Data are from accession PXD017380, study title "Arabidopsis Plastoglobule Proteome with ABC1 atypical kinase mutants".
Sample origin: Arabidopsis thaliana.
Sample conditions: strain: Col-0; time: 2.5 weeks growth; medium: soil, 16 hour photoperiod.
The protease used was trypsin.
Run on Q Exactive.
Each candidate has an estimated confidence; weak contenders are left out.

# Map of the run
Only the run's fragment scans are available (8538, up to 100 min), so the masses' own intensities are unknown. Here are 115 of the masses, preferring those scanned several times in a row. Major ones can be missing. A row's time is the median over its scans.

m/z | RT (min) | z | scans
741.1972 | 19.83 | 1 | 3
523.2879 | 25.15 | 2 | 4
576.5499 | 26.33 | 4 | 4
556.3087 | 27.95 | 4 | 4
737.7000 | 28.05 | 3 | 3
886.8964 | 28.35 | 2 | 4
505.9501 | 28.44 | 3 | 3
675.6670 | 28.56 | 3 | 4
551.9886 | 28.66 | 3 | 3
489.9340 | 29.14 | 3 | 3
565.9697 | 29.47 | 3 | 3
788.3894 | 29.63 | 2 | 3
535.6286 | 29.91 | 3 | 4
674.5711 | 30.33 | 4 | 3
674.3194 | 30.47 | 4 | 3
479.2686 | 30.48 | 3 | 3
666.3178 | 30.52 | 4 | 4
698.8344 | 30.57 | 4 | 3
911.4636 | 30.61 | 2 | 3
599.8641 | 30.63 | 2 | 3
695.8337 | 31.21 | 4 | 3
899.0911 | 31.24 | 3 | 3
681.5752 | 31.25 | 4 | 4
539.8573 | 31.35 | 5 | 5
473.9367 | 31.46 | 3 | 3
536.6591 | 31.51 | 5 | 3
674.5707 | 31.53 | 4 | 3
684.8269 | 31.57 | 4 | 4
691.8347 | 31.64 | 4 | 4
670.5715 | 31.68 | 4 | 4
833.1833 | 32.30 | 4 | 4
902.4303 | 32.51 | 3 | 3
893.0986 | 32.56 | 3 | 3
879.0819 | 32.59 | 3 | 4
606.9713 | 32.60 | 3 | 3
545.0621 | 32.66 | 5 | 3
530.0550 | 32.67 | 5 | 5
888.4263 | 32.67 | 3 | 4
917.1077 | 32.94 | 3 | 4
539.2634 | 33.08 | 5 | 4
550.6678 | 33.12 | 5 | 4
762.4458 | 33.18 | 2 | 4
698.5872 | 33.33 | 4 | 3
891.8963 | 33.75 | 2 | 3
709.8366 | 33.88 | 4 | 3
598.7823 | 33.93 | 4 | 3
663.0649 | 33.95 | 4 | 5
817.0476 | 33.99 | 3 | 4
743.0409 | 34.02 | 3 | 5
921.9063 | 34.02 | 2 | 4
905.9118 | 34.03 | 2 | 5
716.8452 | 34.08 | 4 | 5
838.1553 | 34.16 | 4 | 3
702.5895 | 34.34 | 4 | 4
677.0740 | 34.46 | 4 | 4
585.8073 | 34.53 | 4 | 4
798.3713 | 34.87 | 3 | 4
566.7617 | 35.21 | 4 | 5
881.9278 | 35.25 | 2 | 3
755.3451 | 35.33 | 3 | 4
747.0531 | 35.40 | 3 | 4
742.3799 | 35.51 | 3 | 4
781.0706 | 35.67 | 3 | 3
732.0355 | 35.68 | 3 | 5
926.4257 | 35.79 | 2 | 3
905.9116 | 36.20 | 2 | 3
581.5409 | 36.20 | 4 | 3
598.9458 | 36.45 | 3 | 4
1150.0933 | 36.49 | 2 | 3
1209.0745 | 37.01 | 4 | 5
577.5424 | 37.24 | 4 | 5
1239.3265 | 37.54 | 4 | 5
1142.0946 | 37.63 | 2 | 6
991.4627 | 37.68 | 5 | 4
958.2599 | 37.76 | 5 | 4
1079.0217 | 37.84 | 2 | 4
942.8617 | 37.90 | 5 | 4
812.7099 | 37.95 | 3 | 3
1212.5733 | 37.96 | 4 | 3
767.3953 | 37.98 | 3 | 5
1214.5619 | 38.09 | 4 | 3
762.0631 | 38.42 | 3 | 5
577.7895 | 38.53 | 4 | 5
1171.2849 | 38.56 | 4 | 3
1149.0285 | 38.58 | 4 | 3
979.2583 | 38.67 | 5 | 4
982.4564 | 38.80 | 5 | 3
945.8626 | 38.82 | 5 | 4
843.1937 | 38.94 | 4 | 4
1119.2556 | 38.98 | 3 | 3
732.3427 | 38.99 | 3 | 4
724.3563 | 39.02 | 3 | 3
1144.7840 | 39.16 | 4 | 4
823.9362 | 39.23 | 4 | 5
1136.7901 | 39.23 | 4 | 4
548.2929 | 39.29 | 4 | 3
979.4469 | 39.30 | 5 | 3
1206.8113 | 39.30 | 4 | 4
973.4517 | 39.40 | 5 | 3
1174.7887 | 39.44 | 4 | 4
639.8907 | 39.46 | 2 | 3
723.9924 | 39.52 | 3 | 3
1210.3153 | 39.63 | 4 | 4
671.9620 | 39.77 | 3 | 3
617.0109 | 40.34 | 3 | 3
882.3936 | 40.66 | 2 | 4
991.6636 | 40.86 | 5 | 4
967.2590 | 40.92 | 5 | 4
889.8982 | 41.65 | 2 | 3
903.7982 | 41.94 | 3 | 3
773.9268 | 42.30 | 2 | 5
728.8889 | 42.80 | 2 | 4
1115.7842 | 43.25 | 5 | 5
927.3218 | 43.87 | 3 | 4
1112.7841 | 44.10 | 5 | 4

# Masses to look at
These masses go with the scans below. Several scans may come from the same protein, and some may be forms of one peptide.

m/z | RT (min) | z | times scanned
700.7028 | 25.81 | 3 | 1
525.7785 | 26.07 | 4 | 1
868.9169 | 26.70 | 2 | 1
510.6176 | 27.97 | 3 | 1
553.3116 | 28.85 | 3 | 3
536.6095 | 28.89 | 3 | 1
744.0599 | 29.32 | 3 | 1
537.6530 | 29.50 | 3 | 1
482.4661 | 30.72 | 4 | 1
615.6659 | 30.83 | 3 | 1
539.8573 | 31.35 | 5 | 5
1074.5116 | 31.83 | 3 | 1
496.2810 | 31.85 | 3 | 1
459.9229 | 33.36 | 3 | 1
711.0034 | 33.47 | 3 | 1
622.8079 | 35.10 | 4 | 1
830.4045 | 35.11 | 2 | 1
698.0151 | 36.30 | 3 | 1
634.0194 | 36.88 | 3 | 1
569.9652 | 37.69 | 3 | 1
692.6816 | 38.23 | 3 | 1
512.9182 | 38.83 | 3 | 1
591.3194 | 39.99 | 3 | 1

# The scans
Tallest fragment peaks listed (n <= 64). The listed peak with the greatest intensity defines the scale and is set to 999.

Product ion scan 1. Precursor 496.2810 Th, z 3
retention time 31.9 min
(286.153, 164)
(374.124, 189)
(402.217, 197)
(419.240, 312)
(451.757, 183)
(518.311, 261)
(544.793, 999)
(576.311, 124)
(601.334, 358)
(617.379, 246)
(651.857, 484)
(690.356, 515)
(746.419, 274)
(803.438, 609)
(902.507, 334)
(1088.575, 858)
Call: AITLGEVLNSKGER
ID confidence: 99%
Not ruled out: none
Annotation: 286.15 (y2-H2O), 451.76 (y8++), 544.79 (y10++), 576.31 (y5), 601.33 (y11++), 651.86 (y12++), 690.36 (y6), 803.44 (y7), 902.51 (y8), 1088.58 (y10)

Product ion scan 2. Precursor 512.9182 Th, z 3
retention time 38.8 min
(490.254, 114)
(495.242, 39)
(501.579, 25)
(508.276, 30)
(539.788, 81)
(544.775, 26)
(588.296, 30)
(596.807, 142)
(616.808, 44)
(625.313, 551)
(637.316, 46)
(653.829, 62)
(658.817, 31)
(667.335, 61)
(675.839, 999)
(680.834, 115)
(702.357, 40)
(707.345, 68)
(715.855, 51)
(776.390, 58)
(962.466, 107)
Call: DATGNVWREFWR
ID confidence: 99%
Not ruled out: none
Annotation: 490.25 (y6++), 508.28 (y3), 539.79 (y7++), 588.30 (y8-NH3++), 596.81 (y8++), 616.81 (y9-NH3++), 625.31 (y9++), 637.32 (y4), 667.34 (y10-NH3++), 675.84 (y10++), 702.36 (y11-H2O++), 776.39 (y5-NH3), 962.47 (y6-NH3)

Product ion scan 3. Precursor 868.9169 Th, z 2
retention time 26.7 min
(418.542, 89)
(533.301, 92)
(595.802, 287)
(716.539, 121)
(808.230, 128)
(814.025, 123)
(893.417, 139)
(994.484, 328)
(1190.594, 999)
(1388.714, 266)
Call: SSSSPTPVTDSSADSLAK
ID confidence: 90%
Not ruled out: none
Annotation: 533.30 (y5), 595.80 (y12++), 893.42 (y9), 994.48 (y10), 1190.59 (y12), 1388.71 (y14)

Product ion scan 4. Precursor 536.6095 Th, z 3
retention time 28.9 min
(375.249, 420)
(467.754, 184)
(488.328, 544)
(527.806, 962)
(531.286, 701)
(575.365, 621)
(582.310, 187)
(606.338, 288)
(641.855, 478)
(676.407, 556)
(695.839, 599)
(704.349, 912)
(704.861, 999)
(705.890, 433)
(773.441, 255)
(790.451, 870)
Call: SLDEMNKNTSILSR
ID confidence: 90%
Not ruled out: none
Annotation: 488.33 (y4), 575.37 (y5), 582.31 (y10++), 676.41 (y6), 695.84 (y12-NH3++), 704.35 (y12++), 790.45 (y7)

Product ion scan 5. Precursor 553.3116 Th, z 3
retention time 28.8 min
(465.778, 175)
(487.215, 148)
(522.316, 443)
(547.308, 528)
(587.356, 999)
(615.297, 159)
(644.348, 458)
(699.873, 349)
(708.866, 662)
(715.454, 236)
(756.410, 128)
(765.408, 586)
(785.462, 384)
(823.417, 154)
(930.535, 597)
Call: KLEEDLGSAKGEILR
ID confidence: 99%
Not ruled out: none
Annotation: 465.78 (y9++), 522.32 (y10++), 547.31 (p-H2O+++), 587.36 (y5), 615.30 (b5), 644.35 (y12++), 699.87 (y13-H2O++), 708.87 (y13++), 715.45 (y6), 756.41 (y14-H2O++), 765.41 (y14++), 930.54 (y9)

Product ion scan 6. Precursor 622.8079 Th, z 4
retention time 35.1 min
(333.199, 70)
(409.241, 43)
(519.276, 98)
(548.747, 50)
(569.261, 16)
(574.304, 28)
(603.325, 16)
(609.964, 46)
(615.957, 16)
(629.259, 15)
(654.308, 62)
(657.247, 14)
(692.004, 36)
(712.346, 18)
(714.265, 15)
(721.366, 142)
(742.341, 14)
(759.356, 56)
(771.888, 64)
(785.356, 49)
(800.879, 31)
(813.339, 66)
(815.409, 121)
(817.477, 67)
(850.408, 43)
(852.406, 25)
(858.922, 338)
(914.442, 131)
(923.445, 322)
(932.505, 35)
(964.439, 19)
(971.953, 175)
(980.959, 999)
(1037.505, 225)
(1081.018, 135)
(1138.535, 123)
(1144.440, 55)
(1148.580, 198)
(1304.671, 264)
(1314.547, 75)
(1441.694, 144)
Call: VLDSLDESSTHGVSEDGLKWWK
ID confidence: 99%
Not ruled out: none
Annotation: 409.24 (y6++), 519.28 (y3), 654.31 (y17+++), 692.00 (y18+++), 721.37 (y12++), 759.36 (y20+++), 771.89 (y13++), 815.41 (y14++), 817.48 (y6), 850.41 (y15-NH3++), 858.92 (y15++), 914.44 (y16-H2O++), 923.45 (y16++), 932.51 (y7), 971.95 (y17-H2O++), 980.96 (y17++), 1037.51 (y18++), 1081.02 (y19++), 1138.54 (y20++), 1148.58 (y9), 1304.67 (y11)

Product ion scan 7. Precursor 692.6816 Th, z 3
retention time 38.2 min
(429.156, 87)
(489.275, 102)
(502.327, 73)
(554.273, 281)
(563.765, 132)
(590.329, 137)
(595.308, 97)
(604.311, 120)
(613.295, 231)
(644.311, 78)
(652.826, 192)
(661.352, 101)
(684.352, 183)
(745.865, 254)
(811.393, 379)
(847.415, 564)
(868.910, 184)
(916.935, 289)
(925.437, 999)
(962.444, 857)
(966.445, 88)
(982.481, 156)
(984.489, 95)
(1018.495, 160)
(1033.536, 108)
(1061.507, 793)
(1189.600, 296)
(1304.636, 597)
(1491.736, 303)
Call: LLNNMSVDKVDYTNFFR
ID confidence: 99%
Not ruled out: none
Annotation: 595.31 (y9++), 644.31 (y10-NH3++), 652.83 (y10++), 684.35 (y5), 811.39 (y13++), 847.42 (y6), 925.44 (y15++), 962.44 (y7), 1061.51 (y8), 1189.60 (y9), 1304.64 (y10)

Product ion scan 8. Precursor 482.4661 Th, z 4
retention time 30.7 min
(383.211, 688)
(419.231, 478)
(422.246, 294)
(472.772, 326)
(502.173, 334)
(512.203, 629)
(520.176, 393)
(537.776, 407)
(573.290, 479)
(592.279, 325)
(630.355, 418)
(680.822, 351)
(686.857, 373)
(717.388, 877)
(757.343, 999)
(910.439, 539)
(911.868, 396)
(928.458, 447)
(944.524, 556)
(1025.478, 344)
Call: no peptide assigned

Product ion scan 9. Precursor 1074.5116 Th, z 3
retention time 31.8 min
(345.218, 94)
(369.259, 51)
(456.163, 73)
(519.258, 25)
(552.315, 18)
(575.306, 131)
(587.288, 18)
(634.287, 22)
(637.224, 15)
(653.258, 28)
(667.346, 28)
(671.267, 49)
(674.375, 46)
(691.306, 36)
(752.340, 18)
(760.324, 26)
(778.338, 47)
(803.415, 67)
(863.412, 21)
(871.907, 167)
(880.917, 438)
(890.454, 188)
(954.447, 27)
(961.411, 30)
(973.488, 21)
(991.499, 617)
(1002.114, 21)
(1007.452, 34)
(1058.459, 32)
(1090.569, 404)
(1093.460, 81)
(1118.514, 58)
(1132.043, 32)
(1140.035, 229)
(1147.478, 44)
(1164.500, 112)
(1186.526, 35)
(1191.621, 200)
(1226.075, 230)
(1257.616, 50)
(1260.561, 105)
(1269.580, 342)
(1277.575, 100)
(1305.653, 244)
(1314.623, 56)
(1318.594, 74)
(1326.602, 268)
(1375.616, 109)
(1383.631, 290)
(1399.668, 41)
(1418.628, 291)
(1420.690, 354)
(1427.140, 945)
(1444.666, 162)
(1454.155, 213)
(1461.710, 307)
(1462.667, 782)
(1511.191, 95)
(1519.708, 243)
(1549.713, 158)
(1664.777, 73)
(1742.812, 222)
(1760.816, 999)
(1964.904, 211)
Call: AILASNNSGDGKEGFPNEDNTVTSEVTETPK
ID confidence: 99%
Not ruled out: none
Annotation: 345.22 (y3), 552.32 (b6-H2O), 575.31 (y5), 667.35 (b7-NH3), 671.27 (int. PNEDNT), 674.38 (y6), 803.42 (y7), 871.91 (y16-H2O++), 880.92 (y16++), 890.45 (y8), 954.45 (y17++), 973.49 (y9-H2O), 991.50 (y9), 1007.45 (b20-NH3++), 1090.57 (y10), 1140.04 (y21++), 1191.62 (y11), 1226.08 (y23++), 1257.62 (b13), 1260.56 (y24-H2O++), 1269.58 (y24++), 1305.65 (y12), 1314.62 (b14), 1326.60 (y25++), 1383.63 (y26++), 1418.63 (y27-NH3++), 1420.69 (y13), 1427.14 (y27++), 1444.67 (b15-NH3), 1454.16 (y28-NH3++), 1461.71 (b15), 1462.67 (y28++), 1549.71 (y14), 1742.81 (y16-H2O), 1760.82 (y16), 1964.90 (y18)

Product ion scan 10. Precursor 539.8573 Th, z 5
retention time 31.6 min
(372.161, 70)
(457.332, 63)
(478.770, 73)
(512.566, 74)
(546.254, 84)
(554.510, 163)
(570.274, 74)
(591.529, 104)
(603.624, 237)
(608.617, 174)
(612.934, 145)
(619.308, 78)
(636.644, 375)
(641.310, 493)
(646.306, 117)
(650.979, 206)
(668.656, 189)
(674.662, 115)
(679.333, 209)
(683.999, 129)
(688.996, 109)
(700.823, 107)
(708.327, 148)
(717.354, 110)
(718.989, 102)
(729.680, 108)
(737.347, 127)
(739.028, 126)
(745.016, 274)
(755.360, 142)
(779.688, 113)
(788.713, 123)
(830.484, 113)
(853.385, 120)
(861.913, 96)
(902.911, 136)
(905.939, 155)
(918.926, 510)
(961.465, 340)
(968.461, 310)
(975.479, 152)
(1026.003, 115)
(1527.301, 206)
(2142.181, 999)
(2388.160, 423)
Call: no confident match

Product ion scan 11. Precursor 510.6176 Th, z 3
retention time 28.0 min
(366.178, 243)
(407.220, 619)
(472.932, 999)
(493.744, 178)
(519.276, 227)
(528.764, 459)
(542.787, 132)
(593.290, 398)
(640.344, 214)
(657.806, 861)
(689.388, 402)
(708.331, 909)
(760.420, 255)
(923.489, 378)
Call: IHDLKYAGLDVASK
ID confidence: 90%
Not ruled out: none
Annotation: 366.18 (b3), 519.28 (y5), 640.34 (y12++), 689.39 (y7), 760.42 (y8), 923.49 (y9)

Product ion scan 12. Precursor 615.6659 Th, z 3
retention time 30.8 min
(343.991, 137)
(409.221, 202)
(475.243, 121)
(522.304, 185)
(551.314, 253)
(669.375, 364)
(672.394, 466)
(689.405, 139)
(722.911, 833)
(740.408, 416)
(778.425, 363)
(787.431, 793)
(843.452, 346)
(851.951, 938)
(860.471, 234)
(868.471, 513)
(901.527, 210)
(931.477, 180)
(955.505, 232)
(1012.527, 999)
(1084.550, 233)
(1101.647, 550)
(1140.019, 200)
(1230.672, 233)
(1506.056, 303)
Call: AAEETIESLKNQLKDR
ID confidence: 99%
Not ruled out: none
Annotation: 551.31 (y9++), 672.39 (y11++), 722.91 (y12++), 778.43 (b14++), 787.43 (y13++), 843.45 (y14-NH3++), 851.95 (y14++), 901.53 (y7), 1101.65 (y9), 1230.67 (y10)
Looks chimeric with: M[+15.9949]AGSQAFLAYR/2 at m/z 615.80, with 409.22 (y3), 522.30 (y4), 669.38 (y5), 740.41 (y6), 868.47 (y7), 955.51 (y8), 1012.53 (y9)

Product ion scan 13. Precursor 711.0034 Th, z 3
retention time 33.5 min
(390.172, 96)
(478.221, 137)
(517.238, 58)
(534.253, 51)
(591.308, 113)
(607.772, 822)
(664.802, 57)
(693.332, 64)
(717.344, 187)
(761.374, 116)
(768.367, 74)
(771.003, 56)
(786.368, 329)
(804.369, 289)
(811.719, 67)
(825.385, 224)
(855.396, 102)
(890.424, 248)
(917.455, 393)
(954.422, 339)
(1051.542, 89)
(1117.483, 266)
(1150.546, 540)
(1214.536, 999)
Call: DKSADSLSIPYESM[+15.9949]LSSER
ID confidence: 90%
Not ruled out: none
Annotation: 478.22 (y4), 591.31 (y5), 607.77 (y10++), 717.34 (b7), 761.37 (y7-CH4SO), 786.37 (b8-H2O), 804.37 (b8), 825.39 (y7), 890.42 (y8-CH4SO), 917.46 (b9), 954.42 (y8), 1117.48 (y9), 1150.55 (y10-CH4SO), 1214.54 (y10)

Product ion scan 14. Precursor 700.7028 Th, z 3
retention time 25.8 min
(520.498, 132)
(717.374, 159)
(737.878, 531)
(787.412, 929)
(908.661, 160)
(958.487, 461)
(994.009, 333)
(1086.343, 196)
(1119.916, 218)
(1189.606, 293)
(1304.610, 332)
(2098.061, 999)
Call: IAENVVAVDGEKEKGGDLEK
ID confidence: 90%
Not ruled out: none
Annotation: 737.88 (y14++), 787.41 (y15++), 958.49 (y18++), 994.01 (y19++), 1189.61 (y11)

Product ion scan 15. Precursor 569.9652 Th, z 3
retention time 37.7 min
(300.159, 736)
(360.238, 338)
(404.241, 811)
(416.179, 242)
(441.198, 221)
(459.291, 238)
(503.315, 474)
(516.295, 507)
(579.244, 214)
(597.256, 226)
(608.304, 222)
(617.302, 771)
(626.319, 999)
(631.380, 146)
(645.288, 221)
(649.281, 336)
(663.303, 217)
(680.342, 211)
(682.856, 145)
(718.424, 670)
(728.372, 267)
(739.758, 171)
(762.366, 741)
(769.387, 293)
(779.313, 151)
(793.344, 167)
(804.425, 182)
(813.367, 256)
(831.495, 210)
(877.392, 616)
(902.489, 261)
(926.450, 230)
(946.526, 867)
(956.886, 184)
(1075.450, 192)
Call: unassigned

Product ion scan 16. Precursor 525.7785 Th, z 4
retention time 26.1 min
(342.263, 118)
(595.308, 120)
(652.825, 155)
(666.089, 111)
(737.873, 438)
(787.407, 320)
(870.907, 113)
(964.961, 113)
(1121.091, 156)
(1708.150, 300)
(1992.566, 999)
Call: IAENVVAVDGEKEKGGDLEK
ID confidence: 60%
Not ruled out: none
Annotation: 595.31 (y11++), 652.83 (y12++), 737.87 (y14++), 787.41 (y15++)

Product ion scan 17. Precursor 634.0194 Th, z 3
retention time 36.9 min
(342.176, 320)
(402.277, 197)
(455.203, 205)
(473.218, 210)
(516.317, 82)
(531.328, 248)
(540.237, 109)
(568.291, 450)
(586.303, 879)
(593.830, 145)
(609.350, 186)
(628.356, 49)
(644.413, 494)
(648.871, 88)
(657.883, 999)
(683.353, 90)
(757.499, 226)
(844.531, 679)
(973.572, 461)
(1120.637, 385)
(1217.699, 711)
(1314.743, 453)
Call: HSFTIPPFESLIEVRK
ID confidence: 99%
Not ruled out: none
Annotation: 342.18 (b6++), 455.20 (b4-H2O), 473.22 (b4), 531.33 (y4), 568.29 (b5-H2O), 586.30 (b5), 609.35 (y10++), 644.41 (y5), 648.87 (y11-H2O++), 657.88 (y11++), 683.35 (b6), 757.50 (y6), 844.53 (y7), 973.57 (y8), 1120.64 (y9), 1217.70 (y10), 1314.74 (y11)

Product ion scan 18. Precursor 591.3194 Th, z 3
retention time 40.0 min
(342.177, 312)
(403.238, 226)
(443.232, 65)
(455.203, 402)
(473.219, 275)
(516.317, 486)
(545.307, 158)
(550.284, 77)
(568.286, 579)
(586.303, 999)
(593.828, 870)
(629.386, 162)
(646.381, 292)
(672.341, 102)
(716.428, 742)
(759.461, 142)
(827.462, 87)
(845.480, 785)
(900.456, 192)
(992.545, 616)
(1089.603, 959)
Against scan 17, the neutral mass is about 128.10 Da lighter. Shared peaks include scan 17's b4, b5 and b6++. Shifted by that mass: scan 17's y4 to 403.24 (y3 here), y5 to 516.32 (y4 here), y6 to 629.39 (y5 here), y7 to 716.43 (y6 here), y8 to 845.48 (y7 here).
Call: HSFTIPPFESLIEVR
ID confidence: 99%
Not ruled out: none
Annotation: 342.18 (b6++), 403.24 (y3), 455.20 (b4-H2O), 473.22 (b4), 516.32 (y4), 545.31 (y9++), 568.29 (b5-H2O), 586.30 (b5), 593.83 (y10++), 629.39 (y5), 716.43 (y6), 827.46 (y7-H2O), 845.48 (y7), 992.55 (y8), 1089.60 (y9)

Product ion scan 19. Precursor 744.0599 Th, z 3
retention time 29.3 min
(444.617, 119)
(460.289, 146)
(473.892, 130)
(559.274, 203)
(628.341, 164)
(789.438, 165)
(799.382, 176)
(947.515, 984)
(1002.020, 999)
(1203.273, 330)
Call: NLDAEKQKNEISASELALEK
ID confidence: 60%
Not ruled out: none
Annotation: 789.44 (y7), 799.38 (b7), 947.52 (y9), 1002.02 (y18++)

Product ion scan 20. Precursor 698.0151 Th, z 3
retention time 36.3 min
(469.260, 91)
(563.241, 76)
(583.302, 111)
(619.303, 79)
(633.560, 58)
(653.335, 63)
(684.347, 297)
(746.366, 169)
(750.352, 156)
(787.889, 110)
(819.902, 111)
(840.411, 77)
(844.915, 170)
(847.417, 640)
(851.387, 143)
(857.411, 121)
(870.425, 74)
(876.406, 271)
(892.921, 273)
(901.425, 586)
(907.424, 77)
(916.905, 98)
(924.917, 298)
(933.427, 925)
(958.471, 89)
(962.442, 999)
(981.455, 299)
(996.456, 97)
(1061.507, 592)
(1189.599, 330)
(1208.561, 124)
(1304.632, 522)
Against scan 7, this peptide measures about 16.00 Da heavier. Recurring here: scan 7's y5, y6, y7, y8, y9 and y10. Shifted by that mass, divided by the ion's charge: that scan's y15++ to 933.43.
Call: LLNNM[+15.9949]SVDKVDYTNFFR
ID confidence: 99%
Not ruled out: none
Annotation: 469.26 (y3), 583.30 (y4), 684.35 (y5), 746.37 (b13-H2O++), 847.42 (y6), 876.41 (y14++), 924.92 (y15-NH3++), 933.43 (y15++), 962.44 (y7), 981.46 (y16-NH3++), 1061.51 (y8), 1189.60 (y9), 1304.63 (y10)

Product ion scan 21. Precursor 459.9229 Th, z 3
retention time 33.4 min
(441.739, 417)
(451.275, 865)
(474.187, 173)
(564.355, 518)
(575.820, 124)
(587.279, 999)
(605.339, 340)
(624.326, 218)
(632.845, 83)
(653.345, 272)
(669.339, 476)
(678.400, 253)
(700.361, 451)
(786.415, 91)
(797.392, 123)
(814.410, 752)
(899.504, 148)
Call: LDRSDLNLLYR
ID confidence: 99%
Not ruled out: none
Annotation: 451.28 (y3), 564.36 (y4), 587.28 (b5), 624.33 (y10-NH3++), 632.85 (y10++), 678.40 (y5), 700.36 (b6), 786.42 (a7), 797.39 (b7-NH3), 814.41 (b7)

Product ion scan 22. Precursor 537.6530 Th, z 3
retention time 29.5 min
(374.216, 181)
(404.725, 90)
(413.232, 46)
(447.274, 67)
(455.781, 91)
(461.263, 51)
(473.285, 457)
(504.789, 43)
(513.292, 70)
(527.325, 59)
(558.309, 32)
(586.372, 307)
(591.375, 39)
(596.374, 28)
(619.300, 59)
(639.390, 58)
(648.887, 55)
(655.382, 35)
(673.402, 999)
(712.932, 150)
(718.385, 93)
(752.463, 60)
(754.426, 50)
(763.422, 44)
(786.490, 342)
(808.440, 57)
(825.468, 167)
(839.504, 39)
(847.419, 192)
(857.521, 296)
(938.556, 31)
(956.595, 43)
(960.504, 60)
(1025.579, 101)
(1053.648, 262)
Call: WKDKPVALSIVQAR
ID confidence: 99%
Not ruled out: none
Annotation: 374.22 (y3), 404.73 (b7-NH3++), 413.23 (b7++), 461.26 (b8-NH3++), 473.29 (y4), 504.79 (b9-NH3++), 513.29 (b9++), 527.33 (y10++), 558.31 (b4), 586.37 (y5), 591.38 (y11++), 648.89 (y12++), 655.38 (y6-H2O), 673.40 (y6), 712.93 (y13++), 754.43 (b6), 786.49 (y7), 808.44 (b7-NH3), 825.47 (b7), 839.50 (y8-H2O), 857.52 (y8), 938.56 (b8), 956.60 (y9), 1025.58 (b9), 1053.65 (y10)

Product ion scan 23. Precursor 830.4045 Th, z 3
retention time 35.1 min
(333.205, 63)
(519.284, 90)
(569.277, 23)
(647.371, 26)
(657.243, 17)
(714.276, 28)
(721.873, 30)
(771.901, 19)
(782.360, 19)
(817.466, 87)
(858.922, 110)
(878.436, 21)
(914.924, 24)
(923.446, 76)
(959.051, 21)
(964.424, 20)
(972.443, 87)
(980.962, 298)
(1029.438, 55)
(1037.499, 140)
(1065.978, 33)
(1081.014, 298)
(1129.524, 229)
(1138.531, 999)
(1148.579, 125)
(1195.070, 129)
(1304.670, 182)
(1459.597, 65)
Call: VLDSLDESSTHGVSEDGLKWWK at M+1
ID confidence: 90%
Not ruled out: none
Annotation: 647.37 (y4), 771.90 (y13++), 817.47 (y6), 858.92 (y15++), 914.92 (y16-NH3++), 923.45 (y16++), 972.44 (y17-NH3++), 980.96 (y17++), 1037.50 (y18++), 1081.01 (y19++), 1129.52 (y20-H2O++), 1138.53 (y20++), 1148.58 (y9), 1195.07 (y21++), 1304.67 (y11)

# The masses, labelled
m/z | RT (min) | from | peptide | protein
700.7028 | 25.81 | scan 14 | IAENVVAVDGEKEKGGDLEK | LESV
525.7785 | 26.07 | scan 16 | IAENVVAVDGEKEKGGDLEK (uncertain) | LESV, if the peptide is right
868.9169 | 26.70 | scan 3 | SSSSPTPVTDSSADSLAK | Selenoprotein O (A0A178U9F5)
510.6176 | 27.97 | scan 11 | IHDLKYAGLDVASK | APP2
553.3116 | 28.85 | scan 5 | KLEEDLGSAKGEILR | MFP1
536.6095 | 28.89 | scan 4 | SLDEMNKNTSILSR | MFP1
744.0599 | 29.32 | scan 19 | NLDAEKQKNEISASELALEK (uncertain) | MFP1, if the peptide is right
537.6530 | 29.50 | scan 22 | WKDKPVALSIVQAR | psaB
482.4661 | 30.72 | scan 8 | no label | -
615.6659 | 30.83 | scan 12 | AAEETIESLKNQLKDR | MFP1
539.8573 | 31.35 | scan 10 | no label | -
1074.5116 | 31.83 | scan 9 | AILASNNSGDGKEGFPNEDNTVTSEVTETPK | LESV
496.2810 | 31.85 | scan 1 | AITLGEVLNSKGER | Selenoprotein O (A0A178U9F5)
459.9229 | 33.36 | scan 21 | LDRSDLNLLYR | G6PD1
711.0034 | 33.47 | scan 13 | DKSADSLSIPYESM[+15.9949]LSSER | LESV
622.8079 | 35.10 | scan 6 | VLDSLDESSTHGVSEDGLKWWK | LESV
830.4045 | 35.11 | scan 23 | VLDSLDESSTHGVSEDGLKWWK at M+1 | LESV
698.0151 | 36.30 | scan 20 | LLNNM[+15.9949]SVDKVDYTNFFR | Selenoprotein O (A0A178U9F5)
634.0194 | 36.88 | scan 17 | HSFTIPPFESLIEVRK | LESV
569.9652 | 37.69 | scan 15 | no label | -
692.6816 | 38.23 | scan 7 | LLNNMSVDKVDYTNFFR | Selenoprotein O (A0A178U9F5)
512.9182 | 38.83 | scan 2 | DATGNVWREFWR | LESV
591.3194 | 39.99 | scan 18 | HSFTIPPFESLIEVR | LESV

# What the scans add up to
- Scans 1, 3, 7 and 20: 3 peptides of Selenoprotein O (AXX17_At5g12450, A0A178U9F5). These scans cover residues 55-72, 197-210 and 488-504 of its 633 residues.
- Scans 2, 6, 9, 13, 14, 17, 18 and 23: 7 peptides of Protein LIKE EARLY STARVATION, chloroplastic (LESV, Q5EAH9). These scans cover residues 85-104, 141-171, 235-269, 300-321 and 374-385 of its 578 residues. Scan 16 may belong here too.
- Scans 4, 5 and 12: 3 peptides of MAR-binding filament-like protein 1 (MFP1, Q9LW85). These scans cover residues 153-168, 600-613 and 673-687 of its 726 residues. Scan 19 may belong here too.